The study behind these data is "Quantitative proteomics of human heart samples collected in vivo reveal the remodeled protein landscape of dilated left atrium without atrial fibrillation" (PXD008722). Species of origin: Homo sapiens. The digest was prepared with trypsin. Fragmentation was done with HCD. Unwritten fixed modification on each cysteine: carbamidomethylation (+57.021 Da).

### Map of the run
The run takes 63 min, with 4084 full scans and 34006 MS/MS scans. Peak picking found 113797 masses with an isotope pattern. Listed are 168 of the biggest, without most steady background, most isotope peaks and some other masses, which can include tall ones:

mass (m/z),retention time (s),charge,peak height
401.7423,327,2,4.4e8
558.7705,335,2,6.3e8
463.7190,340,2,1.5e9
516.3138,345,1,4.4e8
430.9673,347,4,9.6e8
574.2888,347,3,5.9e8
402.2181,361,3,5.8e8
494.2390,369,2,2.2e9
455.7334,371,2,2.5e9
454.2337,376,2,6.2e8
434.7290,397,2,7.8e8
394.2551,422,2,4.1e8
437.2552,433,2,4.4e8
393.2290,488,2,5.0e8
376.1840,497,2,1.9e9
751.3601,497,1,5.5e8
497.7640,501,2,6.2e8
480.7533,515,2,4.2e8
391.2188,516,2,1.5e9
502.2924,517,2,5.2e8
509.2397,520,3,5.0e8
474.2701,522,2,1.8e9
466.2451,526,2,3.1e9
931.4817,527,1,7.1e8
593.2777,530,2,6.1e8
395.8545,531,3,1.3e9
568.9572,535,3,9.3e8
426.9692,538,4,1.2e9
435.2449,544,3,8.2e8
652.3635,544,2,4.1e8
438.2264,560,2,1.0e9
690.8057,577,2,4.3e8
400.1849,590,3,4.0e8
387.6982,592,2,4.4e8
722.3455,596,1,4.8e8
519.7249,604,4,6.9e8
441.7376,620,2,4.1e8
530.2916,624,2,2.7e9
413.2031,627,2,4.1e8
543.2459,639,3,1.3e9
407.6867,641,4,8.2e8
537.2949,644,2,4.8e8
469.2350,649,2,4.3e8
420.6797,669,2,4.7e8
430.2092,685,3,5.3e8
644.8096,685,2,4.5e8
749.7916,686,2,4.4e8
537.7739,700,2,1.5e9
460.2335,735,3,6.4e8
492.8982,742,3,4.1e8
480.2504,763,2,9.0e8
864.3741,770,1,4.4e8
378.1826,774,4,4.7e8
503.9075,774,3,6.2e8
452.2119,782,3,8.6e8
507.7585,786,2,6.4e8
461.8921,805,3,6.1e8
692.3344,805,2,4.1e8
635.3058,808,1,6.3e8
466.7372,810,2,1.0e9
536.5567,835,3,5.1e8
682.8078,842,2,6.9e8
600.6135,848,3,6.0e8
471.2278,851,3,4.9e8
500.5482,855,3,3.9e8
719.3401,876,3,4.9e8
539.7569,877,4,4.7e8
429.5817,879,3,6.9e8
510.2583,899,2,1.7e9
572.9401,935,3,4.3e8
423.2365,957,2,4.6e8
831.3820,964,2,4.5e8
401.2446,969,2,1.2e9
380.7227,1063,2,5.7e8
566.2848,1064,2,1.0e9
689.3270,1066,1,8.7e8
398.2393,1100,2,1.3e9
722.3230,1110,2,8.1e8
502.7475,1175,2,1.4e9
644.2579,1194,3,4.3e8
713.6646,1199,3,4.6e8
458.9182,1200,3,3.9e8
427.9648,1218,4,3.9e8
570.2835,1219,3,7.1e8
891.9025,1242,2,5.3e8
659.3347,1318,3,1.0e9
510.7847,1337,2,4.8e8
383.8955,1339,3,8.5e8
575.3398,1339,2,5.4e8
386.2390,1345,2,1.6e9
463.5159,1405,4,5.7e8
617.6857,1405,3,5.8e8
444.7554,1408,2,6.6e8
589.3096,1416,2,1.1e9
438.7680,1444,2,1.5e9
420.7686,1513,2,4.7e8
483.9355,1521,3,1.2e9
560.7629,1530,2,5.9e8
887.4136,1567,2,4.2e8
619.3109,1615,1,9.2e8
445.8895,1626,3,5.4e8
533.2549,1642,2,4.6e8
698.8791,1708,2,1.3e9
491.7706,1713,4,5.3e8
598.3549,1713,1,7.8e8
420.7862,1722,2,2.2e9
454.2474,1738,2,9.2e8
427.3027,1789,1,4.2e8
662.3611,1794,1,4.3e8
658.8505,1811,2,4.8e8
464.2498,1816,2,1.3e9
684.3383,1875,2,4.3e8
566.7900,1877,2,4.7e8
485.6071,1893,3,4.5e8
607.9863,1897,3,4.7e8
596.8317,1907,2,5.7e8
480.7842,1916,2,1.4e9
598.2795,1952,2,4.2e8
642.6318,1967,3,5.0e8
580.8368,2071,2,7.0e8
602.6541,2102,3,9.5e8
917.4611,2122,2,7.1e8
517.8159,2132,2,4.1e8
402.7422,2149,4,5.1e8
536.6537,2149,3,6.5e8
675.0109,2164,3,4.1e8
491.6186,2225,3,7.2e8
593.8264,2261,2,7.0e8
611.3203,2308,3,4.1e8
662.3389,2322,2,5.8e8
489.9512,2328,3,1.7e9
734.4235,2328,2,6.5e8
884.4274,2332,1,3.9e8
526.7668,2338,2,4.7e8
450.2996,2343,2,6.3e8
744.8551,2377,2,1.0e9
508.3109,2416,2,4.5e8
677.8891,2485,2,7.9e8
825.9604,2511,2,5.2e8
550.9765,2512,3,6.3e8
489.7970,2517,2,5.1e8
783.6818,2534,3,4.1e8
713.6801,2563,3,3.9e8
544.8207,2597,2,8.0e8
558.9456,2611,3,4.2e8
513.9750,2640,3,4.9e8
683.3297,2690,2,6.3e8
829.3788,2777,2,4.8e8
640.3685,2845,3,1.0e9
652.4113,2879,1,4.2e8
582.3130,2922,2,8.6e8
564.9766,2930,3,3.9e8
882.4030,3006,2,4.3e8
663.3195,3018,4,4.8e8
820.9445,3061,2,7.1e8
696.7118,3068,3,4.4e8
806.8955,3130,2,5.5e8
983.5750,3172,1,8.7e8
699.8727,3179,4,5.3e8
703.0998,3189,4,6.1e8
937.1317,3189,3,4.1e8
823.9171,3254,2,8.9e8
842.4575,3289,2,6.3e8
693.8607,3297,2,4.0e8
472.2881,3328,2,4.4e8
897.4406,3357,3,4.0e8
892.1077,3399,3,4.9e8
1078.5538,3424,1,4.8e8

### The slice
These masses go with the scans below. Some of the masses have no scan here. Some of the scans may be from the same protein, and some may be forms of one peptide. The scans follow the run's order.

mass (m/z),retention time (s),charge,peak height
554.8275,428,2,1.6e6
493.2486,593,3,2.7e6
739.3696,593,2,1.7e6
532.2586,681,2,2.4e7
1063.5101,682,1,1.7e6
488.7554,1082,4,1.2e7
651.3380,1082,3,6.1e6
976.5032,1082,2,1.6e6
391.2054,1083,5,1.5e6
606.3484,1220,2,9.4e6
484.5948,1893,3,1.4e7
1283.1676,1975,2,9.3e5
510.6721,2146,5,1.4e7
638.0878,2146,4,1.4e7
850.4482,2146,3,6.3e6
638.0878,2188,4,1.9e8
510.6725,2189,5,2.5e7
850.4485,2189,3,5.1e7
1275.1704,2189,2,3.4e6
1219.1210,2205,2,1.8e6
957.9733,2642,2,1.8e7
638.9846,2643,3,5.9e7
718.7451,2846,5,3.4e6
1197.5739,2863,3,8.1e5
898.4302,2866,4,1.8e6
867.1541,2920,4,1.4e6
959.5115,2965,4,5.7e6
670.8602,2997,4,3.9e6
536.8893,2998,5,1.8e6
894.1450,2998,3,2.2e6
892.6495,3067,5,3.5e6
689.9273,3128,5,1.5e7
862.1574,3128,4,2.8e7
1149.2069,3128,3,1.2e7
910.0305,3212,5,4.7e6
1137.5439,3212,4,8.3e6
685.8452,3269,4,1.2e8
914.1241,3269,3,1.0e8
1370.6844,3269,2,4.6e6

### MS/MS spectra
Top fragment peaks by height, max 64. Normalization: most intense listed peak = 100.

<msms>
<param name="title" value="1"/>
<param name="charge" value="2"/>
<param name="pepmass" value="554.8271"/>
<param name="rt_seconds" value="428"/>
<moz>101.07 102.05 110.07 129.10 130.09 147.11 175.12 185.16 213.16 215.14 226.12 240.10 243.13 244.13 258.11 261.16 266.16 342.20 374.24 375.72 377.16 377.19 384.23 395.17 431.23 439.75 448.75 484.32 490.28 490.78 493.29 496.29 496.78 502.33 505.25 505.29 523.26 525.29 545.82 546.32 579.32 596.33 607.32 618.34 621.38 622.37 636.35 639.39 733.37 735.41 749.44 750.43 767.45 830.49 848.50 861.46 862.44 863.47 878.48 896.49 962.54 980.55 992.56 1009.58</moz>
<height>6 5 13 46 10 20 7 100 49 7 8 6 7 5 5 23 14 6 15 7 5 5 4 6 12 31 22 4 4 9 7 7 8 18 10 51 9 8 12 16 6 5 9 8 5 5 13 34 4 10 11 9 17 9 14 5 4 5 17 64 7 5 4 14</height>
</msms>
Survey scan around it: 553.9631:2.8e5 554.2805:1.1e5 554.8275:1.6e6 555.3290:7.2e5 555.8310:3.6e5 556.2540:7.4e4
Call: VLEQHKLNK (prob. 99%)
Source protein: Moesin (MSN, P26038)
Fragment annotation: 101.07 immonium Q; 102.05 immonium E; 110.07 immonium H; 129.10 y1-H2O; 130.09 y1-NH3; 147.11 y1; 185.16 a2; 213.16 b2; 215.14 LE-CO internal; 240.10 EQ-H2O internal; 243.13 LE internal; 244.13 y2-NH3; 258.11 EQ internal; 261.16 y2; 266.16 HK internal; 342.20 b3; 374.24 y3; 375.72 y6-NH3 2+; 377.16 EQH-H2O internal; 384.23 y6 2+; 395.17 EQH internal; 439.75 y7-H2O 2+; 448.75 y7 2+; 484.32 y4-H2O; 493.29 HKLN internal; 496.29 y8-H2O 2+; 496.78 y8-NH3 2+; 502.33 y4; 505.29 y8 2+; 523.26 EQHK internal; 545.82 precursor-H2O 2+; 546.32 precursor-NH3 2+; 579.32 a5; 607.32 b5; 622.37 y5-NH3; 639.39 y5; 735.41 b6; 750.43 y6-NH3; 767.45 y6; 830.49 b7-H2O; 848.50 b7; 878.48 y7-H2O; 896.49 y7; 962.54 b8; 992.56 y8-NH3; 1009.58 y8

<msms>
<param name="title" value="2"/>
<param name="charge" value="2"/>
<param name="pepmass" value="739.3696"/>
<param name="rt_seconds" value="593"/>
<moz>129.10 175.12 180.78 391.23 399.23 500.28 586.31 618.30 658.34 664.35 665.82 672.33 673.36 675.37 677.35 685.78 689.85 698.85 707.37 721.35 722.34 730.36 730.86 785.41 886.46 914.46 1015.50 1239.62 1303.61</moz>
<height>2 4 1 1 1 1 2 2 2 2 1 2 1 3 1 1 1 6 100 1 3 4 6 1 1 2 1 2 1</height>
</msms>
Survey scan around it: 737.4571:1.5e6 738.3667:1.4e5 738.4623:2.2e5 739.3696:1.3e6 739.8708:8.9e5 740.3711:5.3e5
Call: IEREKEELM[+15.9949]ER (prob. 90%)
Source protein: Moesin (MSN, P26038) (or a close relative)
Fragment annotation: 175.12 y1; 399.23 b3; 500.28 y4-CH4SO; 586.31 y9-CH4SO 2+; 618.30 y9 2+; 707.37 precursor-CH4SO 2+; 730.36 precursor-H2O 2+; 730.86 precursor-NH3 2+; 785.41 b6; 886.46 a7; 914.46 b7; 1015.50 y8-CH4SO; 1239.62 b10-CH4SO; 1303.61 b10

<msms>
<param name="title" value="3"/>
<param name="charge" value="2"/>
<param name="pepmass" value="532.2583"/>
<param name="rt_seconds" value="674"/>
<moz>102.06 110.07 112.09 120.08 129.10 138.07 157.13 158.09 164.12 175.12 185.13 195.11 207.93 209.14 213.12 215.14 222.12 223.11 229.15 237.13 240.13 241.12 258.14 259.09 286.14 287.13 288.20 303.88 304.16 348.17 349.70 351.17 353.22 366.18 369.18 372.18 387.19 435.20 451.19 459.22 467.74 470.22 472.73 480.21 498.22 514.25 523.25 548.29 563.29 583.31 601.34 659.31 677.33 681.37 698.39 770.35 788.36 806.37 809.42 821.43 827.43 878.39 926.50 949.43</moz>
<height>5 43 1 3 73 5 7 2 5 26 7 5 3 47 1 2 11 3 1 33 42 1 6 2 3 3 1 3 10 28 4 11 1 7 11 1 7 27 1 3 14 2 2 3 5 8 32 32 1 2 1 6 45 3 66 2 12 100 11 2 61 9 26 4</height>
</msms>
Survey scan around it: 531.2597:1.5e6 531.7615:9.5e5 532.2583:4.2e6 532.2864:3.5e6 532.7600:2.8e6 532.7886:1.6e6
Call: EKEELMER (prob. 99%)
Source protein: Moesin (MSN, P26038) (or a close relative)
Fragment annotation: 102.06 a1; 112.09 immonium R-NH3; 158.09 y1-NH3; 175.12 y1; 240.13 b2-H2O; 241.12 b2-NH3; 258.14 b2; 259.09 EE internal; 287.13 y2-NH3; 304.16 y2; 369.18 b3-H2O; 372.18 EEL internal; 387.19 b3; 435.20 y3; 459.22 y7-NH3 2+; 467.74 y7 2+; 498.22 b4-H2O; 523.25 precursor-H2O 2+; 548.29 y4; 659.31 y5-H2O; 677.33 y5; 788.36 y6-H2O; 806.37 y6

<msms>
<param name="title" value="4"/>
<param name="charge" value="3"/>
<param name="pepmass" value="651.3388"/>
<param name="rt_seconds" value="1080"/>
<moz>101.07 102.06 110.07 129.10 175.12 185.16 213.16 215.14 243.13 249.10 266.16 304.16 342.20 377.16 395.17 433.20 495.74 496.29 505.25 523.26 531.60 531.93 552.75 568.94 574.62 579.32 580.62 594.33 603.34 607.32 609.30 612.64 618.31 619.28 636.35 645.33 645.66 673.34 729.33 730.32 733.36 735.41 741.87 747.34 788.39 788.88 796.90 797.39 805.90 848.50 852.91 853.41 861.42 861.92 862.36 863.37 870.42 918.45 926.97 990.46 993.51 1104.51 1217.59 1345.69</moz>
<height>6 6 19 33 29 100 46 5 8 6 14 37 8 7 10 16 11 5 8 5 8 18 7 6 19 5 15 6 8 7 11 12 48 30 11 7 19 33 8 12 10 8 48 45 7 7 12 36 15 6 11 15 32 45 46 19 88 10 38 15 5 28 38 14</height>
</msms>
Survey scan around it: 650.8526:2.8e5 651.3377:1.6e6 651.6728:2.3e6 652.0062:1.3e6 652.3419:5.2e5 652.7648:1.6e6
Compared with scan 1, the neutral mass is about 843.35 Da heavier. Recurring here: that scan's b2, b3, b5, b6 and b7. Moved by the same mass, divided by the ion's charge: that scan's y1 to 990.46 (y7 here), y2 to 1104.51 (y8 here), y3 to 1217.59 (y9 here), y4 to 1345.69 (y10 here), y6 2+ to 805.90 (y12 2+ here).
Call: VLEQHKLNKDQWEER (prob. 99%)
Source protein: Moesin (MSN, P26038)
Fragment annotation: 101.07 immonium Q; 102.06 immonium E; 110.07 immonium H; 175.12 y1; 185.16 a2; 213.16 b2; 215.14 LE-CO internal; 243.13 LE internal; 266.16 HK internal; 304.16 y2; 342.20 b3; 377.16 EQH-H2O internal; 395.17 EQH internal; 433.20 y3; 495.74 y7 2+; 523.26 EQHK internal; 552.75 y8 2+; 579.32 a5; 580.62 y13 3+; 594.33 b10-H2O 2+; 603.34 b10 2+; 607.32 b5; 609.30 y9 2+; 618.31 y14 3+; 619.28 y4; 645.33 precursor-H2O 3+; 645.66 precursor-NH3 3+; 673.34 y10 2+; 729.33 y5-H2O; 730.32 y5-NH3; 733.36 y11-NH3 2+; 735.41 b6; 741.87 y11 2+; 747.34 y5; 796.90 y12-H2O 2+; 797.39 y12-NH3 2+; 805.90 y12 2+; 848.50 b7; 861.42 y13-H2O 2+; 861.92 y13-NH3 2+; 870.42 y13 2+; 918.45 y14-NH3 2+; 926.97 y14 2+; 990.46 y7; 1104.51 y8; 1217.59 y9; 1345.69 y10

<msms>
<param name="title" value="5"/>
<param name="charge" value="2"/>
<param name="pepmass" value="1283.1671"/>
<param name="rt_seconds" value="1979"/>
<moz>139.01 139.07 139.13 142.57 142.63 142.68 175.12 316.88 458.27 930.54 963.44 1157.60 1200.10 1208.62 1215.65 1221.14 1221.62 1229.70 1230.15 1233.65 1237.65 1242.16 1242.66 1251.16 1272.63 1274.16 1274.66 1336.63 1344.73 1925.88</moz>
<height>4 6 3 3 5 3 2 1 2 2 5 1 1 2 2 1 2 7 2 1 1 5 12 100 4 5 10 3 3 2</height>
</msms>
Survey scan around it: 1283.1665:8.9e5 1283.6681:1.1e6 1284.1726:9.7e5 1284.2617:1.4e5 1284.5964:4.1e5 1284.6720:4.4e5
Call: KM[+15.9949]NLGVGAYRDDNGKPYVLPSVR (prob. 60%)
Source protein: Aspartate aminotransferase, mitochondrial (GOT2, P00505), if the peptide is right
Fragment annotation: 175.12 y1; 458.27 y4; 930.54 y8; 1229.70 y11; 1251.16 precursor-CH4SO 2+; 1272.63 b12-CH4SO; 1274.16 precursor-H2O 2+; 1274.66 precursor-NH3 2+; 1336.63 b12; 1344.73 y12

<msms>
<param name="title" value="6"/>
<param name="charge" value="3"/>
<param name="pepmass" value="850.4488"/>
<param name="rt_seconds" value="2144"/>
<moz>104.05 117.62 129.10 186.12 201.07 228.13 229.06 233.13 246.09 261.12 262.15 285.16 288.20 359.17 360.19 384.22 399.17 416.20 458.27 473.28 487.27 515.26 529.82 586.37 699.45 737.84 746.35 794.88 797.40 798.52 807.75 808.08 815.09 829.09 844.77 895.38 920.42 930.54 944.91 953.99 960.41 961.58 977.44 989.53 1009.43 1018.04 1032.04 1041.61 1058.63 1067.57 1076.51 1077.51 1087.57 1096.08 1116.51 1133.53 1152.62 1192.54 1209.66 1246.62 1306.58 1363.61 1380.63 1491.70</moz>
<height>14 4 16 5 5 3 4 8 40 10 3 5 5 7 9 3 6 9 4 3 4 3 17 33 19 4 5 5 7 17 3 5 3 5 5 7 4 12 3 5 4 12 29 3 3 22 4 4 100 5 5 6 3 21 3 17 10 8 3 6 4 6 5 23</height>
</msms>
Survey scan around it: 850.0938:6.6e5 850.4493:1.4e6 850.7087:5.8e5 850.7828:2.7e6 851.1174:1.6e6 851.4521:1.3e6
Call: MNLGVGAYRDDNGKPYVLPSVRK (prob. 99%)
Source protein: Aspartate aminotransferase, mitochondrial (GOT2, P00505)
Fragment annotation: 104.05 immonium M; 129.10 y1-H2O; 186.12 GK internal; 228.13 NL internal; 229.06 b2-NH3; 233.13 PY-CO internal; 246.09 b2; 261.12 PY internal; 285.16 NLG internal; 359.17 b3; 360.19 PYV internal; 384.22 NLGV internal; 399.17 b4-NH3; 416.20 b4; 473.28 PYVL internal; 487.27 a5; 515.26 b5; 529.82 y9 2+; 586.37 y5; 699.45 y6; 737.84 b14-NH3 2+; 746.35 b14 2+; 794.88 b15 2+; 798.52 y7; 844.77 precursor-NH3 3+; 961.58 y8; 989.53 y17 2+; 1018.04 y18 2+; 1041.61 y9-NH3; 1058.63 y9; 1067.57 y19 2+; 1077.51 b10; 1087.57 y20-NH3 2+; 1096.08 y20 2+; 1152.62 y21 2+; 1192.54 b11; 1306.58 b12; 1363.61 b13; 1491.70 b14

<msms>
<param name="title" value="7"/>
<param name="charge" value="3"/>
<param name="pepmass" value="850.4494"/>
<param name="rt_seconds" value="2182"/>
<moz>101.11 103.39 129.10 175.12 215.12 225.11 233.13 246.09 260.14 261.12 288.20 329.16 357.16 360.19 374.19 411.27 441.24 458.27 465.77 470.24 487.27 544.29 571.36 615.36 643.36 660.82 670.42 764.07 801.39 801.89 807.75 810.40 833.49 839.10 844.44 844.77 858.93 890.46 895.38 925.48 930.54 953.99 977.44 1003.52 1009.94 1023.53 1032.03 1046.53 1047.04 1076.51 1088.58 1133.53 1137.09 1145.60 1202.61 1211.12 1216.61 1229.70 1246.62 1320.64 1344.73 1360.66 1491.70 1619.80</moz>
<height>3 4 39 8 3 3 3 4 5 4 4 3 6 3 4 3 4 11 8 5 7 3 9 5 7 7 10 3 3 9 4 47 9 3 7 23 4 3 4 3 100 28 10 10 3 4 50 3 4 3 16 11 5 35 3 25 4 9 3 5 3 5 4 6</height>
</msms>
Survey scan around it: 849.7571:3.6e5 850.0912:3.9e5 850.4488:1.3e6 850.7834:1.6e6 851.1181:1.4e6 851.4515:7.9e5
Call: KMNLGVGAYRDDNGKPYVLPSVR (prob. 99%)
Source protein: Aspartate aminotransferase, mitochondrial (GOT2, P00505)
Fragment annotation: 101.11 a1; 175.12 y1; 233.13 PY-CO internal; 246.09 MN internal; 260.14 b2; 261.12 PY internal; 357.16 b3-NH3; 360.19 PYV internal; 374.19 b3; 441.24 y4-NH3; 458.27 y4; 465.77 y8 2+; 470.24 b4-NH3; 487.27 b4; 544.29 b5; 571.36 y5; 615.36 y11 2+; 643.36 b6; 660.82 b12 2+; 670.42 y6; 764.07 y21 3+; 801.39 b15-H2O 2+; 801.89 b15-NH3 2+; 807.75 y22 3+; 810.40 b15 2+; 833.49 y7; 844.44 precursor-H2O 3+; 844.77 precursor-NH3 3+; 858.93 b16 2+; 925.48 y16 2+; 930.54 y8; 953.99 y17 2+; 1003.52 y18 2+; 1023.53 y19-NH3 2+; 1032.03 y19 2+; 1046.53 b19 2+; 1047.04 b19 2+ M+1; 1088.58 y20 2+; 1137.09 y21-NH3 2+; 1145.60 y21 2+; 1202.61 y22-NH3 2+; 1211.12 y22 2+; 1229.70 y11; 1320.64 b12; 1344.73 y12; 1491.70 b14; 1619.80 b15

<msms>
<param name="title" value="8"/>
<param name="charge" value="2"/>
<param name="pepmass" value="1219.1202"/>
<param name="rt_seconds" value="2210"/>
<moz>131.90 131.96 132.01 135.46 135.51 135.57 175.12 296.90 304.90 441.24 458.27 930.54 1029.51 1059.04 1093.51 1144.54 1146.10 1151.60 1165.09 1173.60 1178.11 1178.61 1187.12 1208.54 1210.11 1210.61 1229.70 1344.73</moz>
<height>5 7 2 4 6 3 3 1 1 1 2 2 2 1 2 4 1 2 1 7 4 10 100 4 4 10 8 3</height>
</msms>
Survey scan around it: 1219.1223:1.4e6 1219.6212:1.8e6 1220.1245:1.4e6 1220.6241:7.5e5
Compared with scan 7, the neutral mass is about 112.10 Da lighter. The peaks in common include scan 7's y1, y4, y8, y11 and y12. Shifted by that mass: scan 7's b12 to 1208.54 (b11 here).
Call: M[+15.9949]NLGVGAYRDDNGKPYVLPSVR (prob. 60%)
Source protein: Aspartate aminotransferase, mitochondrial (GOT2, P00505), if the peptide is right
Fragment annotation: 175.12 y1; 441.24 y4-NH3; 458.27 y4; 930.54 y8; 1029.51 b10-CH4SO; 1093.51 b10; 1144.54 b11-CH4SO; 1187.12 precursor-CH4SO 2+; 1208.54 b11; 1210.11 precursor-H2O 2+; 1210.61 precursor-NH3 2+; 1229.70 y11; 1344.73 y12

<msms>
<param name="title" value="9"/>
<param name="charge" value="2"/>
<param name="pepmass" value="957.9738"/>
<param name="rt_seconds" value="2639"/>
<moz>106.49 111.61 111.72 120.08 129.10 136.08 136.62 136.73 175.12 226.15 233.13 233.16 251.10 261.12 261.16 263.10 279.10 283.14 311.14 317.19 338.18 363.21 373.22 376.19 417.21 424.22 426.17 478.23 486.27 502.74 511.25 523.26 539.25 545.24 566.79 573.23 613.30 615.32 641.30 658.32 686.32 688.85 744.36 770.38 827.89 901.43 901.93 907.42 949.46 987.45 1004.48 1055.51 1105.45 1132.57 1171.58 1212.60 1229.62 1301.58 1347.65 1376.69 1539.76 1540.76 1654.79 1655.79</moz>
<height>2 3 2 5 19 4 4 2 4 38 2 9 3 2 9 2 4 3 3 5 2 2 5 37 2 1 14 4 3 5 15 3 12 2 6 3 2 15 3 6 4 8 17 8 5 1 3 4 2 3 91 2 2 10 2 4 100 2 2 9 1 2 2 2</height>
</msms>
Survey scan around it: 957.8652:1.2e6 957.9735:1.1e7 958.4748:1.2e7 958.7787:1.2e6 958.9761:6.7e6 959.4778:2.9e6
Call: LFDYFPKPYPNSEAAR (prob. 99%)
Source protein: Cytochrome c1, heme protein, mitochondrial (CYC1, P08574)
Fragment annotation: 120.08 immonium F; 136.08 immonium Y; 175.12 y1; 226.15 PK internal; 233.13 PY-CO internal; 233.16 a2; 251.10 DY-CO internal; 261.12 PY internal; 261.16 b2; 263.10 FD internal; 279.10 DY internal; 283.14 YF-CO internal; 311.14 YF internal; 317.19 y3; 373.22 FPK internal; 376.19 b3; 426.17 FDY internal; 486.27 PKPY internal; 502.74 y9 2+; 511.25 a4; 539.25 b4; 566.79 y10 2+; 573.23 FDYF internal; 615.32 y11 2+; 658.32 a5; 686.32 b5; 688.85 y12 2+; 744.36 y7; 770.38 y13 2+; 827.89 y14 2+; 901.43 y15 2+; 901.93 y15 2+ M+1; 907.42 y8; 949.46 precursor-NH3 2+; 987.45 y9-NH3; 1004.48 y9; 1132.57 y10; 1171.58 b9; 1212.60 y11-NH3; 1229.62 y11; 1376.69 y12; 1539.76 y13; 1540.76 y13 M+1; 1654.79 y14; 1655.79 y14 M+1

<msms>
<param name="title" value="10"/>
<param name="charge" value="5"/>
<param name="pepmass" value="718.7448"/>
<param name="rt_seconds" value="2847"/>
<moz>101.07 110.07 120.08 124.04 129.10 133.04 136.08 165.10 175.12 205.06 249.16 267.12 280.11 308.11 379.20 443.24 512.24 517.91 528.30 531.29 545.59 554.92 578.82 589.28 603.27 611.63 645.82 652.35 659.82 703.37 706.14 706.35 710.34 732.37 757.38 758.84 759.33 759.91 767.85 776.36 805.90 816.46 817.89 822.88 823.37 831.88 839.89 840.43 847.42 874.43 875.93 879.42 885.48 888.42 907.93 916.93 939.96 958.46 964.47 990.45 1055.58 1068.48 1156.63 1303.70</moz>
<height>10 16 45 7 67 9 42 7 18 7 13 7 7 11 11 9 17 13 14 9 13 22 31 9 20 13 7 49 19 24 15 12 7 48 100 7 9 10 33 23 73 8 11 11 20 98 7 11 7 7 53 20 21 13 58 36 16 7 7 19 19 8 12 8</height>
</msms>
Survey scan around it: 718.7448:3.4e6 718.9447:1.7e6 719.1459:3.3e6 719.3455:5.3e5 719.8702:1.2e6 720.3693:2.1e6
Call: KEGSTHNWQHITDQIGM[+15.9949]FCFTGLKPEQVER (prob. 99%)
Source protein: Aspartate aminotransferase, mitochondrial (GOT2, P00505)
Fragment annotation: 101.07 immonium Q; 110.07 immonium H; 120.08 immonium F; 133.04 immonium C(cam); 175.12 y1; 205.06 GM[+15.9949] internal; 280.11 FC-CO internal; 308.11 FC internal; 379.20 y6 2+; 443.24 y7 2+; 512.24 b13 3+; 528.30 y9 2+; 531.29 y4; 554.92 b14 3+; 578.82 y10 2+; 603.27 b10 2+; 611.63 b16 3+; 652.35 y11 2+; 659.82 b11 2+; 710.34 b12 2+; 732.37 y12 2+; 757.38 y6; 758.84 b13-H2O 2+; 767.85 b13 2+; 805.90 y13 2+; 822.88 b14-H2O 2+; 823.37 b14-NH3 2+; 831.88 b14 2+; 847.42 y14-CH4SO 2+; 875.93 y15-CH4SO 2+; 879.42 y14 2+; 885.48 y7; 888.42 b15 2+; 907.93 y15 2+; 916.93 b16 2+; 964.47 y16 2+; 990.45 b17 2+; 1055.58 y9; 1068.48 b9; 1156.63 y10; 1303.70 y11

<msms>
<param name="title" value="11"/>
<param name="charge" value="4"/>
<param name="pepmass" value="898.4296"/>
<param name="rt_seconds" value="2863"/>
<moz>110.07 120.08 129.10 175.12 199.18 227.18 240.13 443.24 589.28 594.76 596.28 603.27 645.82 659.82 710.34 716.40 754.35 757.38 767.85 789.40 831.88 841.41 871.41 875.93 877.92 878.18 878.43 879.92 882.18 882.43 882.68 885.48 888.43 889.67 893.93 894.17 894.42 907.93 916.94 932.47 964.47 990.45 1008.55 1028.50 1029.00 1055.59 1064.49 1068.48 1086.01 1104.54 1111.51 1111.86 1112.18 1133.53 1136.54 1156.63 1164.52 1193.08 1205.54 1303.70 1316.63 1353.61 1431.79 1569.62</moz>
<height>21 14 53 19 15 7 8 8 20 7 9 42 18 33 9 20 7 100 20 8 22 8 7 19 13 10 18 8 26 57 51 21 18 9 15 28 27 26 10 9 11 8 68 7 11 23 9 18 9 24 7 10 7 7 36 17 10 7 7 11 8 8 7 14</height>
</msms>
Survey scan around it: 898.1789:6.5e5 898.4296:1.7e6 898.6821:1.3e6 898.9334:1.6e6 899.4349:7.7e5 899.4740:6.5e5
Call: KEGSTHNWQHITDQIGM[+15.9949]FCFTGLKPEQVER picked at isotope +1 (prob. 99%)
Source protein: Aspartate aminotransferase, mitochondrial (GOT2, P00505)
Fragment annotation: 110.07 immonium H; 120.08 immonium F; 175.12 y1; 240.13 b2-H2O; 443.24 y7 2+; 594.76 b10-NH3 2+; 603.27 b10 2+; 659.82 b11 2+; 710.34 b12 2+; 754.35 b7; 757.38 y6; 767.85 b13 2+; 831.88 b14 2+; 841.41 y21 3+; 875.93 y15-CH4SO 2+; 879.92 b15-NH3 2+; 882.18 precursor-CH4SO 4+; 882.43 precursor-CH4SO 4+ M+1; 882.68 precursor-CH4SO 4+ M+2; 885.48 y7; 888.43 b15 2+; 893.93 precursor-NH3 4+; 894.17 precursor-NH3 4+ M+1; 894.42 precursor-NH3 4+ M+2; 907.93 y15 2+; 916.94 b16 2+; 932.47 y16-CH4SO 2+; 964.47 y16 2+; 990.45 b17 2+; 1028.50 y17 2+; 1029.00 y17 2+ M+1; 1055.59 y9; 1068.48 b9; 1086.01 y18 2+; 1104.54 y19-CH4SO 2+; 1111.51 y28 3+; 1136.54 y19 2+; 1156.63 y10; 1193.08 y20 2+; 1205.54 b10; 1303.70 y11; 1316.63 y22-H2O 2+

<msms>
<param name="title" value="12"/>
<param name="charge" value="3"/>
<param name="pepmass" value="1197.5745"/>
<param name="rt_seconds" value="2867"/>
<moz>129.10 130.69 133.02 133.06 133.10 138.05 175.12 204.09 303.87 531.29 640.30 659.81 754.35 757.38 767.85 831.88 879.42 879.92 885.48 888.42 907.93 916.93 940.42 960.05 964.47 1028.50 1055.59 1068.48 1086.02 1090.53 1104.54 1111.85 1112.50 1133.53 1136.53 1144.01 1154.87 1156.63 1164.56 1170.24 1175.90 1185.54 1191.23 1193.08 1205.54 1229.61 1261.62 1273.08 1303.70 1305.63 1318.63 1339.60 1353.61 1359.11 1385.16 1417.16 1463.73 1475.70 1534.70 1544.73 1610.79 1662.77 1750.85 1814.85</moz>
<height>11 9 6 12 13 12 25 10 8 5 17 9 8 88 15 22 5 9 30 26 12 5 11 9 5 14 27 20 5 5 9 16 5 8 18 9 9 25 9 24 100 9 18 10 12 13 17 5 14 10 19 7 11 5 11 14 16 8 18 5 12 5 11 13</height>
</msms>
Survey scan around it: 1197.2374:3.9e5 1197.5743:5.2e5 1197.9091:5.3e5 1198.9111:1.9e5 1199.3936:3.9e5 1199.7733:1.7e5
Call: KEGSTHNWQHITDQIGM[+15.9949]FCFTGLKPEQVER picked at isotope +1 (prob. 99%)
Source protein: Aspartate aminotransferase, mitochondrial (GOT2, P00505)
Fragment annotation: 175.12 y1; 531.29 y4; 640.30 b6; 659.81 b11 2+; 754.35 b7; 757.38 y6; 767.85 b13 2+; 831.88 b14 2+; 879.42 y14 2+; 879.92 b15-NH3 2+; 885.48 y7; 888.42 b15 2+; 907.93 y15 2+; 916.93 b16 2+; 940.42 b8; 964.47 y16 2+; 1028.50 y17 2+; 1055.59 y9; 1068.48 b9; 1086.02 y18 2+; 1104.54 y19-CH4SO 2+; 1136.53 y19 2+; 1144.01 b19 2+; 1156.63 y10; 1175.90 precursor-CH4SO 3+; 1191.23 precursor-H2O 3+; 1193.08 y20 2+; 1205.54 b10; 1229.61 y21-CH4SO 2+; 1261.62 y21 2+; 1303.70 y11; 1318.63 b11; 1417.16 b24 2+; 1463.73 y12; 1475.70 y24 2+; 1534.70 b13; 1610.79 y13; 1662.77 b14; 1750.85 y15-CH4SO; 1814.85 y15

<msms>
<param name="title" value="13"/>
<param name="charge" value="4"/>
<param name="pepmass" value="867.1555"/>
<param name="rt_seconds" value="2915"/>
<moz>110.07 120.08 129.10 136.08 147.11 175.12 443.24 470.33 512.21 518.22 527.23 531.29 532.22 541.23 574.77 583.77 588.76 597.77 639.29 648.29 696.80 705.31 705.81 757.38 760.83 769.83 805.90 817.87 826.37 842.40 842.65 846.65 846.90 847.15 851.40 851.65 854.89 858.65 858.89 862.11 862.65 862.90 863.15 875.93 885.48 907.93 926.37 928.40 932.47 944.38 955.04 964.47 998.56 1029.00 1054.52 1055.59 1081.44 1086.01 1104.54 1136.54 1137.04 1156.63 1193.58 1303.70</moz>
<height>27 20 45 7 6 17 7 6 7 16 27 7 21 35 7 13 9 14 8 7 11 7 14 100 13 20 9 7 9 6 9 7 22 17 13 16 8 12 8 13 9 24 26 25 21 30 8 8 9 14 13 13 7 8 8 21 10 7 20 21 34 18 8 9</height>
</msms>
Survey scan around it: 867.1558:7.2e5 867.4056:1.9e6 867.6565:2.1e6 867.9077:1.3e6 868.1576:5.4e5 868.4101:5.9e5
Against scan 10, this peptide measures about 124.09 Da lighter. The peaks in common include that scan's y7, y7 2+, y9, y10, y11, y13 2+, y15 2+ and y16 2+. Moved by the same mass, divided by the ion's charge: scan 10's b9 to 944.38 (b8 here), b10 2+ to 541.23 (b9 2+ here), b11 2+ to 597.77 (b10 2+ here), b12 2+ to 648.29 (b11 2+ here), b13 2+ to 705.81 (b12 2+ here).
Call: EGSTHNW[+3.9949]QHITDQIGM[+15.9949]FCFTGLKPEQVER (prob. 85%)
Source protein: Aspartate aminotransferase, mitochondrial (GOT2, P00505)
Fragment annotation: 110.07 immonium H; 120.08 immonium F; 175.12 y1; 443.24 y7 2+; 512.21 b5; 531.29 y4; 532.22 b9-H2O 2+; 541.23 b9 2+; 588.76 b10-H2O 2+; 597.77 b10 2+; 639.29 b11-H2O 2+; 648.29 b11 2+; 696.80 b12-H2O 2+; 705.81 b12 2+; 757.38 y6; 760.83 b13-H2O 2+; 769.83 b13 2+; 805.90 y13 2+; 817.87 b14-NH3 2+; 826.37 b14 2+; 854.89 b15 2+; 862.65 precursor-H2O 4+; 862.90 precursor-NH3 4+; 863.15 precursor-NH3 4+ M+1; 875.93 y15-CH4SO 2+; 885.48 y7; 907.93 y15 2+; 926.37 b8-H2O; 928.40 b16 2+; 932.47 y16-CH4SO 2+; 944.38 b8; 964.47 y16 2+; 998.56 y8; 1055.59 y9; 1081.44 b9; 1086.01 y18 2+; 1104.54 y19-CH4SO 2+; 1136.54 y19 2+; 1137.04 y19 2+ M+1; 1156.63 y10; 1303.70 y11

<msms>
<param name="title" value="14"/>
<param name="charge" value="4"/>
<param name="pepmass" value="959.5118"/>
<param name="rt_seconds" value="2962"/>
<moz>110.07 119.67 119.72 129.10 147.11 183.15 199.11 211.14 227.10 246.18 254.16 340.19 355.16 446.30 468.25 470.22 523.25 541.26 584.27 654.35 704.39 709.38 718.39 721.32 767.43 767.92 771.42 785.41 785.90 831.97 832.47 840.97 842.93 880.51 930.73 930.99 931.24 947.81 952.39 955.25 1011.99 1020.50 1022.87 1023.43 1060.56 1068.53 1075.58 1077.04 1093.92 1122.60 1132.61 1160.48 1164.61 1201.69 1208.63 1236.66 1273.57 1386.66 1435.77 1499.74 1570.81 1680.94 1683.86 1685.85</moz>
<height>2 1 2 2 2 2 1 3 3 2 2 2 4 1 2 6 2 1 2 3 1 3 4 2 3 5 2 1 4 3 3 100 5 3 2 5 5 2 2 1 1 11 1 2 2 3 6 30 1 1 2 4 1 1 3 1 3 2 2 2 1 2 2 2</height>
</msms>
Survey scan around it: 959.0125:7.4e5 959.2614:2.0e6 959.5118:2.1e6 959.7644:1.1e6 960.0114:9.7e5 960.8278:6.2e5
Call: IPEQSVLLLHACAHNPTGVDPRPEQWKEIATVVK picked at isotope +2 (prob. 90%)
Source protein: Aspartate aminotransferase, mitochondrial (GOT2, P00505)
Fragment annotation: 110.07 immonium H; 129.10 y1-H2O; 147.11 y1; 183.15 a2; 199.11 PT internal; 211.14 b2; 227.10 PE internal; 246.18 y2; 254.16 PR internal; 340.19 b3; 355.16 PEQ internal; 446.30 y4; 468.25 b4; 470.22 PTGVD internal; 541.26 PEQSV internal; 654.35 b6; 767.43 b7; 785.41 b14 2+; 831.97 y14-H2O 2+; 832.47 y14-NH3 2+; 840.97 y14 2+; 880.51 b8; 930.73 y33 4+; 930.99 y33 4+ M+1; 931.24 y33 4+ M+2; 1022.87 y27 3+; 1060.56 y28 3+; 1068.53 b28 3+; 1075.58 y19 2+; 1077.04 b20 2+; 1122.60 y30 3+; 1132.61 y20 2+; 1201.69 b11; 1236.66 y22 2+; 1680.94 y14; 1683.86 b15; 1685.85 b30-NH3 2+

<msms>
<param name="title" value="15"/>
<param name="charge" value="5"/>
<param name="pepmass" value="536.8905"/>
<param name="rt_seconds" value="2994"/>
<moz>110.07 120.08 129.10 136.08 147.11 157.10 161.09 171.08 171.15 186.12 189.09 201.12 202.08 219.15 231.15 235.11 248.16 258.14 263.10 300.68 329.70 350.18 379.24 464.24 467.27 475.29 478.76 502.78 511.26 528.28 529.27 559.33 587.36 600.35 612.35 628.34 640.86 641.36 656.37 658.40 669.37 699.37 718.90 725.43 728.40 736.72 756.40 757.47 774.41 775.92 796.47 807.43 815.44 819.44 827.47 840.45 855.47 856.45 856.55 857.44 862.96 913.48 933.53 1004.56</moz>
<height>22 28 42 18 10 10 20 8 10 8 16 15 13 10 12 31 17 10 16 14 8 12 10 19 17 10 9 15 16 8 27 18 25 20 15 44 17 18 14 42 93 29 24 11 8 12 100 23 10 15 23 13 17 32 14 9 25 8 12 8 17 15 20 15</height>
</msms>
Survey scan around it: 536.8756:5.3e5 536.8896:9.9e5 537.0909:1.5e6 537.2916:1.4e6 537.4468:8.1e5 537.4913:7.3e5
Call: DGRISVAGVTSSNVGYLAHAIHQVTK (prob. 99%)
Source protein: Aspartate aminotransferase, mitochondrial (GOT2, P00505)
Fragment annotation: 110.07 immonium H; 129.10 y1-H2O; 136.08 immonium Y; 147.11 y1; 157.10 GV internal; 161.09 TS-CO internal; 171.08 TS-H2O internal; 189.09 TS internal; 201.12 IS internal; 202.08 SN internal; 248.16 y2; 258.14 SVA internal; 467.27 y8 2+; 475.29 y4; 478.76 b10 2+; 502.78 y9 2+; 511.26 b5-H2O; 529.27 b5; 559.33 y10 2+; 600.35 a6; 612.35 y5; 628.34 b6; 640.86 y11 2+; 641.36 y11 2+ M+1; 669.37 y12 2+; 699.37 b7; 718.90 y13 2+; 725.43 y6; 728.40 a8; 756.40 b8; 775.92 y14 2+; 796.47 y7; 819.44 y15 2+; 827.47 a9; 855.47 b9; 862.96 y16 2+; 913.48 y17 2+; 933.53 y8; 1004.56 y9

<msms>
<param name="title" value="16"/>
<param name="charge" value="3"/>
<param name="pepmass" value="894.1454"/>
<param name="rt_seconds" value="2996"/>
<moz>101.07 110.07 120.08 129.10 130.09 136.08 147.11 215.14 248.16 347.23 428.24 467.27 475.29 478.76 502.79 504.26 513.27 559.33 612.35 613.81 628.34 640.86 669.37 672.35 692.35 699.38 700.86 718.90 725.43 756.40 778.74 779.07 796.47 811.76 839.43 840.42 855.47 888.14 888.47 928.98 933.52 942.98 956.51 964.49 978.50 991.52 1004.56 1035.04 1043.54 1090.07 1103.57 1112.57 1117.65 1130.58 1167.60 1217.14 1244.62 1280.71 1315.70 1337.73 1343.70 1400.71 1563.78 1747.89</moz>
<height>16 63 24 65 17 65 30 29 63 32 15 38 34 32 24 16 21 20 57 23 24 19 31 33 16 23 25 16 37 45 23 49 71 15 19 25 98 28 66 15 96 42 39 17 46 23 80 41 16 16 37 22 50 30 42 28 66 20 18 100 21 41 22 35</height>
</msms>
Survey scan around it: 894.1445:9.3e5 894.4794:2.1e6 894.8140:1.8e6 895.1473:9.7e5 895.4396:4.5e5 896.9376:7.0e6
Same neutral mass as scan 15, at another charge and at about the same time. Recurring here: scan 15's y8, y8 2+, y9, y9 2+, y10 2+, y11 2+, y12 2+ and y13 2+.
Call: DGRISVAGVTSSNVGYLAHAIHQVTK (prob. 99%)
Source protein: Aspartate aminotransferase, mitochondrial (GOT2, P00505)
Fragment annotation: 101.07 immonium Q; 110.07 immonium H; 129.10 y1-H2O; 130.09 y1-NH3; 136.08 immonium Y; 147.11 y1; 248.16 y2; 347.23 y3; 428.24 b9 2+; 467.27 y8 2+; 475.29 y4; 478.76 b10 2+; 502.79 y9 2+; 513.27 b11-H2O 2+; 559.33 y10 2+; 612.35 y5; 613.81 b13-H2O 2+; 628.34 b6; 640.86 y11 2+; 669.37 y12 2+; 672.35 b14 2+; 692.35 b15-NH3 2+; 699.38 b7; 700.86 b15 2+; 718.90 y13 2+; 725.43 y6; 756.40 b8; 796.47 y7; 855.47 b9; 888.14 precursor-H2O 3+; 888.47 precursor-NH3 3+; 933.52 y8; 942.98 b19 2+; 956.51 b10; 978.50 b20 2+; 991.52 y19 2+; 1004.56 y9; 1035.04 b21 2+; 1043.54 b11; 1103.57 b22 2+; 1112.57 b12-H2O; 1117.65 y10; 1130.58 b12; 1167.60 b23 2+; 1217.14 b24 2+; 1244.62 b13; 1280.71 y11; 1315.70 a14; 1337.73 y12; 1343.70 b14; 1400.71 b15; 1563.78 b16; 1747.89 b18

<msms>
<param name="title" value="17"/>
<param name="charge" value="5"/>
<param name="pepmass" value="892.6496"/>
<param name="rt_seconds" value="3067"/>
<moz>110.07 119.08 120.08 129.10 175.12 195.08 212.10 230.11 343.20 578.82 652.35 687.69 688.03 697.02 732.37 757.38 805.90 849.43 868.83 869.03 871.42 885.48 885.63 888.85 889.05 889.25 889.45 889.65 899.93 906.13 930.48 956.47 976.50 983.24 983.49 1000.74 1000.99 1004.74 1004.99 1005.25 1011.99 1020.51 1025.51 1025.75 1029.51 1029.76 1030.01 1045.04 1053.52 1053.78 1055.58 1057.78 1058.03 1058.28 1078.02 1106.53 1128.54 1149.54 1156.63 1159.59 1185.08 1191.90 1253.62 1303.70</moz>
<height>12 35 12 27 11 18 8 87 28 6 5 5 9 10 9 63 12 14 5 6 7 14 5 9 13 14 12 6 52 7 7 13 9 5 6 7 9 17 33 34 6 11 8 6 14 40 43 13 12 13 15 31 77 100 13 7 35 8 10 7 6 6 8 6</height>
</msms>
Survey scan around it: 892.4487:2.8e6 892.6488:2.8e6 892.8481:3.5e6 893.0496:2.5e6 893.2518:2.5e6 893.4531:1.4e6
Call: TQLVSNLKKEGSTHNWQHITDQIGMFCFTGLKPEQVER picked at isotope +2 (prob. 98%)
Source protein: Aspartate aminotransferase, mitochondrial (GOT2, P00505)
Fragment annotation: 110.07 immonium H; 120.08 immonium F; 175.12 y1; 212.10 b2-H2O; 230.11 b2; 343.20 b3; 578.82 y10 2+; 652.35 y11 2+; 697.02 b18 3+; 732.37 y12 2+; 757.38 y6; 805.90 y13 2+; 849.43 b22 3+; 871.42 y14 2+; 885.48 y7; 888.85 precursor-NH3 5+; 889.05 precursor-NH3 5+ M+1; 889.25 precursor-NH3 5+ M+2; 889.45 precursor-NH3 5+ M+3; 899.93 y15 2+; 906.13 b24 3+; 956.47 y16 2+; 976.50 b17 2+; 1011.99 y17-NH3 2+; 1020.51 y17 2+; 1055.58 y9; 1078.02 y18 2+; 1128.54 y19 2+; 1156.63 y10; 1185.08 y20 2+; 1191.90 y30 3+; 1253.62 y21 2+; 1303.70 y11

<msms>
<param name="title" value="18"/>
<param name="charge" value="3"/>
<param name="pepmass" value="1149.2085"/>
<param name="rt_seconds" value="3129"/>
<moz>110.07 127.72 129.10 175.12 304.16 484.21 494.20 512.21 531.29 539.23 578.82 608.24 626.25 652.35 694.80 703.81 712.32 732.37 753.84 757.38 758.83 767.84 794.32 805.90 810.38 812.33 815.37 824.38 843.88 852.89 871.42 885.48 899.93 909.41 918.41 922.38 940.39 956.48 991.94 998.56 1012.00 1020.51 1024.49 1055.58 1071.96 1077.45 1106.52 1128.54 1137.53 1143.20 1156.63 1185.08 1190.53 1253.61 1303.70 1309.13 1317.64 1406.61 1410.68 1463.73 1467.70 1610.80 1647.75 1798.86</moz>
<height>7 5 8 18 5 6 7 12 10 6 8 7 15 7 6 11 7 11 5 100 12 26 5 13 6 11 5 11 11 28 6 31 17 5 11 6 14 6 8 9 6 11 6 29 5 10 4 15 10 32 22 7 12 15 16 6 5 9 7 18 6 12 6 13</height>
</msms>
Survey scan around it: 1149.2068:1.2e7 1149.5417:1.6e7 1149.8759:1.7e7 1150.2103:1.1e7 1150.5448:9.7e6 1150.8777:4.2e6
Against scan 13, this peptide measures about 19.99 Da lighter. Recurring here: that scan's y4, y6, y7, y8, y9, y10, y11 and y13 2+. Moved by the same mass, divided by the ion's charge: that scan's b16 2+ to 918.41.
Call: EGSTHNWQHITDQIGMFCFTGLKPEQVER (prob. 99%)
Source protein: Aspartate aminotransferase, mitochondrial (GOT2, P00505)
Fragment annotation: 110.07 immonium H; 175.12 y1; 304.16 y2; 484.21 a5; 494.20 b5-H2O; 512.21 b5; 531.29 y4; 539.23 b9 2+; 578.82 y10 2+; 608.24 b6-H2O; 626.25 b6; 652.35 y11 2+; 694.80 b12-H2O 2+; 703.81 b12 2+; 732.37 y12 2+; 757.38 y6; 758.83 b13-H2O 2+; 767.84 b13 2+; 794.32 b7-H2O; 805.90 y13 2+; 812.33 b7; 815.37 b14-H2O 2+; 824.38 b14 2+; 843.88 b15-H2O 2+; 852.89 b15 2+; 871.42 y14 2+; 885.48 y7; 899.93 y15 2+; 909.41 b16-H2O 2+; 918.41 b16 2+; 922.38 b8-H2O; 940.39 b8; 956.48 y16 2+; 991.94 b17 2+; 998.56 y8; 1012.00 y17-NH3 2+; 1020.51 y17 2+; 1055.58 y9; 1071.96 b18 2+; 1077.45 b9; 1128.54 y19 2+; 1143.20 precursor-H2O 3+; 1156.63 y10; 1185.08 y20 2+; 1190.53 b10; 1253.61 y21 2+; 1303.70 y11; 1309.13 y22-NH3 2+; 1317.64 y22 2+; 1406.61 b12; 1410.68 y23 2+; 1463.73 y12; 1467.70 y24 2+; 1610.80 y13; 1647.75 b14; 1798.86 y15

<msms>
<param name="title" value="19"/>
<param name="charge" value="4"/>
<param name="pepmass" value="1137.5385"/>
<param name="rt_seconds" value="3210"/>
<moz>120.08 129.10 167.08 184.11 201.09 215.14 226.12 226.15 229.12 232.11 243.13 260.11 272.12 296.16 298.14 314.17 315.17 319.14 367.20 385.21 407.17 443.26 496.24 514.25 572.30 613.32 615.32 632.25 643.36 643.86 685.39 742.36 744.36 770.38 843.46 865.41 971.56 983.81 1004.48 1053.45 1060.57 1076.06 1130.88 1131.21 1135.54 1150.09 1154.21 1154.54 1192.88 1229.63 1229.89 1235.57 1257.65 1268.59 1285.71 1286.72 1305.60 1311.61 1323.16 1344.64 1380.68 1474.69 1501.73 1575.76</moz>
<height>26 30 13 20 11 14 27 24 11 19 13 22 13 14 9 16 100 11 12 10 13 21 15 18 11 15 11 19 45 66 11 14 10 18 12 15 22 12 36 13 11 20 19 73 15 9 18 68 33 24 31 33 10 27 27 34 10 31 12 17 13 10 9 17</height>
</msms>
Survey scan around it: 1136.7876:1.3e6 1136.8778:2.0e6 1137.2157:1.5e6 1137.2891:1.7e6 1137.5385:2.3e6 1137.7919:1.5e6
Call: ELAAEVEVQDGPNEDGEMFMRPGKLFDYFPKPYPNSEAAR picked at isotope +3 (prob. 90%)
Source protein: Cytochrome c1, heme protein, mitochondrial (CYC1, P08574)
Fragment annotation: 120.08 immonium F; 215.14 a2; 243.13 b2; 272.12 AAE internal; 296.16 b3-H2O; 314.17 b3; 367.20 b4-H2O; 385.21 b4; 496.24 b5-H2O; 514.25 b5; 613.32 b6; 615.32 y11 2+; 742.36 b7; 744.36 y7; 770.38 y13 2+; 1004.48 y9; 1154.21 y30 3+; 1154.54 y30 3+ M+1; 1229.63 y11

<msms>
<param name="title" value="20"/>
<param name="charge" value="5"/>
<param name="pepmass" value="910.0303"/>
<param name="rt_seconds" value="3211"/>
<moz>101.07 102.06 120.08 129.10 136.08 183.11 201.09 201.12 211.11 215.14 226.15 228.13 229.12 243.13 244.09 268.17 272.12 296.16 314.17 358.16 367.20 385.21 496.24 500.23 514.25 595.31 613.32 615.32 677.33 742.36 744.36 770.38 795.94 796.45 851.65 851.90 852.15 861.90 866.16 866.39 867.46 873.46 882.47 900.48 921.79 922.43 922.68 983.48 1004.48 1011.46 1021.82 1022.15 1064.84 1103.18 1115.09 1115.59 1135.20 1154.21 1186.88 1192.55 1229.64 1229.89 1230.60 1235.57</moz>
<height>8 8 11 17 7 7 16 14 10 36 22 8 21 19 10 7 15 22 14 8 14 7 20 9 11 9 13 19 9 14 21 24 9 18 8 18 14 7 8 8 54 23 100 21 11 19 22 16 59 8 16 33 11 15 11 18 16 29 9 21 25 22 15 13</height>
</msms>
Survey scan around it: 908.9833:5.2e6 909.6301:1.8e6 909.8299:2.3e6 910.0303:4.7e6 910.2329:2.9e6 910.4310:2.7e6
Call: ELAAEVEVQDGPNEDGEMFMRPGKLFDYFPKPYPNSEAAR picked at isotope +2 (prob. 85%)
Source protein: Cytochrome c1, heme protein, mitochondrial (CYC1, P08574)
Fragment annotation: 101.07 immonium Q; 102.06 a1; 120.08 immonium F; 136.08 immonium Y; 201.09 AE internal; 201.12 EV-CO internal; 211.11 EV-H2O internal; 215.14 a2; 226.15 PK internal; 228.13 VQ internal; 229.12 EV internal; 243.13 b2; 244.09 QD internal; 272.12 AAE internal; 296.16 b3-H2O; 314.17 b3; 358.16 EVE internal; 367.20 b4-H2O; 385.21 b4; 496.24 b5-H2O; 514.25 b5; 595.31 b6-H2O; 613.32 b6; 615.32 y11 2+; 742.36 b7; 744.36 y7; 770.38 y13 2+; 983.48 y25 3+; 1004.48 y9; 1021.82 y26 3+; 1022.15 y26 3+ M+1; 1064.84 y27 3+; 1135.20 y29 3+; 1154.21 y30 3+; 1192.55 y31 3+; 1229.64 y11

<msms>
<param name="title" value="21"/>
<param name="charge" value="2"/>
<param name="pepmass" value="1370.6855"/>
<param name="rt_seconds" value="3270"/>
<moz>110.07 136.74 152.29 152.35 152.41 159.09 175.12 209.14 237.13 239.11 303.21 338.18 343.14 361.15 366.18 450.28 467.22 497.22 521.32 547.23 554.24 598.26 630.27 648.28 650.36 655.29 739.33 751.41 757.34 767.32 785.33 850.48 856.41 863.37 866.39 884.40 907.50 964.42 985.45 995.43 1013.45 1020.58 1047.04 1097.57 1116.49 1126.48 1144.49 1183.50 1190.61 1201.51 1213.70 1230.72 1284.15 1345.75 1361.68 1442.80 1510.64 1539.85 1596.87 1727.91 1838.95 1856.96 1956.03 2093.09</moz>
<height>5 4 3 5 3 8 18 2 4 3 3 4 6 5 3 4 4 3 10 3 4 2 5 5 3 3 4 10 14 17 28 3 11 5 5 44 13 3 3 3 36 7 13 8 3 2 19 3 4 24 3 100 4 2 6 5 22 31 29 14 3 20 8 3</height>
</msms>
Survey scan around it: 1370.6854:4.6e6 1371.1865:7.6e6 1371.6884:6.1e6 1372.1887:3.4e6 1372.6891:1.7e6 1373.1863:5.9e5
Call: SSWWTHVEMGPPDPILGVTEAFKR (prob. 99%)
Source protein: Aspartate aminotransferase, mitochondrial (GOT2, P00505)
Fragment annotation: 110.07 immonium H; 159.09 immonium W; 175.12 y1; 209.14 HV-CO internal; 237.13 HV internal; 239.11 TH internal; 303.21 y2; 338.18 THV internal; 343.14 b3-H2O; 361.15 b3; 366.18 HVE internal; 450.28 y3; 467.22 THVE internal; 497.22 HVEM internal; 521.32 y4; 547.23 b4; 630.27 b5-H2O; 648.28 b5; 650.36 y5; 751.41 y6; 757.34 a6; 767.32 b6-H2O; 785.33 b6; 850.48 y7; 856.41 a7; 866.39 b7-H2O; 884.40 b7; 907.50 y8; 985.45 a8; 995.43 b8-H2O; 1013.45 b8; 1020.58 y9; 1047.04 y19 2+; 1097.57 y20 2+; 1116.49 a9; 1126.48 b9-H2O; 1144.49 b9; 1183.50 b10-H2O; 1190.61 y21 2+; 1201.51 b10; 1213.70 y11-NH3; 1230.72 y11; 1345.75 y12; 1361.68 precursor-H2O 2+; 1442.80 y13; 1510.64 b13; 1539.85 y14; 1596.87 y15; 1727.91 y16; 1838.95 y17-H2O; 1856.96 y17; 1956.03 y18; 2093.09 y19

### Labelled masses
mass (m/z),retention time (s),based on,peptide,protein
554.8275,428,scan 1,VLEQHKLNK,MSN
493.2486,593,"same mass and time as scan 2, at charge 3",IEREKEELM[+15.9949]ER,MSN (or a close relative)
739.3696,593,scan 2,IEREKEELM[+15.9949]ER,MSN (or a close relative)
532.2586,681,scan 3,EKEELMER,MSN (or a close relative)
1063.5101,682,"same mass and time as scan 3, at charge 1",EKEELMER,MSN (or a close relative)
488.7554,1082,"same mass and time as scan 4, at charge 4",VLEQHKLNKDQWEER,MSN
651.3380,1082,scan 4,VLEQHKLNKDQWEER,MSN
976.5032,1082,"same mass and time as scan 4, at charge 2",VLEQHKLNKDQWEER,MSN
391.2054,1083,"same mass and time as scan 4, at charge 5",VLEQHKLNKDQWEER,MSN
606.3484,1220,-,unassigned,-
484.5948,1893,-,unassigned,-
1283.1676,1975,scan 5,KM[+15.9949]NLGVGAYRDDNGKPYVLPSVR (uncertain),"GOT2, if the peptide is right"
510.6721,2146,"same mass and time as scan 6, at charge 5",MNLGVGAYRDDNGKPYVLPSVRK,GOT2
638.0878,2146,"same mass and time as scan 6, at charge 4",MNLGVGAYRDDNGKPYVLPSVRK,GOT2
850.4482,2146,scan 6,MNLGVGAYRDDNGKPYVLPSVRK,GOT2
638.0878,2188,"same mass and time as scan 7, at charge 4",KMNLGVGAYRDDNGKPYVLPSVR,GOT2
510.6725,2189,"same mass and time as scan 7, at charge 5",KMNLGVGAYRDDNGKPYVLPSVR,GOT2
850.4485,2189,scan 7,KMNLGVGAYRDDNGKPYVLPSVR,GOT2
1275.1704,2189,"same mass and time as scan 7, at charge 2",KMNLGVGAYRDDNGKPYVLPSVR,GOT2
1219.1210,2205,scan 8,M[+15.9949]NLGVGAYRDDNGKPYVLPSVR (uncertain),"GOT2, if the peptide is right"
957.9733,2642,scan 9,LFDYFPKPYPNSEAAR,CYC1
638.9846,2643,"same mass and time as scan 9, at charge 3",LFDYFPKPYPNSEAAR,CYC1
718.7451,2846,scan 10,KEGSTHNWQHITDQIGM[+15.9949]FCFTGLKPEQVER,GOT2
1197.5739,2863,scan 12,KEGSTHNWQHITDQIGM[+15.9949]FCFTGLKPEQVER picked at isotope +1,GOT2
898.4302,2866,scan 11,KEGSTHNWQHITDQIGM[+15.9949]FCFTGLKPEQVER picked at isotope +1,GOT2
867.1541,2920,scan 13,EGSTHNW[+3.9949]QHITDQIGM[+15.9949]FCFTGLKPEQVER,GOT2
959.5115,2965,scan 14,IPEQSVLLLHACAHNPTGVDPRPEQWKEIATVVK picked at isotope +2,GOT2
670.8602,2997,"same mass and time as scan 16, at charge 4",DGRISVAGVTSSNVGYLAHAIHQVTK,GOT2
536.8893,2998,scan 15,DGRISVAGVTSSNVGYLAHAIHQVTK,GOT2
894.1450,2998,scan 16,DGRISVAGVTSSNVGYLAHAIHQVTK,GOT2
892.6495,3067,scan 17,TQLVSNLKKEGSTHNWQHITDQIGMFCFTGLKPEQVER picked at isotope +2,GOT2
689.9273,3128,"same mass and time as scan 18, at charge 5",EGSTHNWQHITDQIGMFCFTGLKPEQVER,GOT2
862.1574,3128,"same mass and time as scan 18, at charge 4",EGSTHNWQHITDQIGMFCFTGLKPEQVER,GOT2
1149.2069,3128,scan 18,EGSTHNWQHITDQIGMFCFTGLKPEQVER,GOT2
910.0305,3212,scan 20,ELAAEVEVQDGPNEDGEMFMRPGKLFDYFPKPYPNSEAAR picked at isotope +2,CYC1
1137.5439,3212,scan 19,ELAAEVEVQDGPNEDGEMFMRPGKLFDYFPKPYPNSEAAR picked at isotope +3,CYC1
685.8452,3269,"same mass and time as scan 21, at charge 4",SSWWTHVEMGPPDPILGVTEAFKR,GOT2
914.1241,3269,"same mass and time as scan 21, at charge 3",SSWWTHVEMGPPDPILGVTEAFKR,GOT2
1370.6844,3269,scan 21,SSWWTHVEMGPPDPILGVTEAFKR,GOT2

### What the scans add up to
- Scans 1, 2, 3 and 4: 4 peptides of Moesin (MSN, P26038). These scans cover residues 157-171 and 340-350 of its 577 residues. 2 of the peptides could also come from a close relative.
- Scans 6, 7, 10, 11, 12, 13, 14, 15, 16, 17, 18 and 21: 8 peptides of Aspartate aminotransferase, mitochondrial (GOT2, P00505). These scans cover residues 30-53, 59-82, 201-234, 356-393 and 405-430 of its 430 residues. Scans 5 and 8 may belong here too.
- Scans 9, 19 and 20: 2 peptides of Cytochrome c1, heme protein, mitochondrial (CYC1, P08574). These scans cover residues 147-186 of its 325 residues.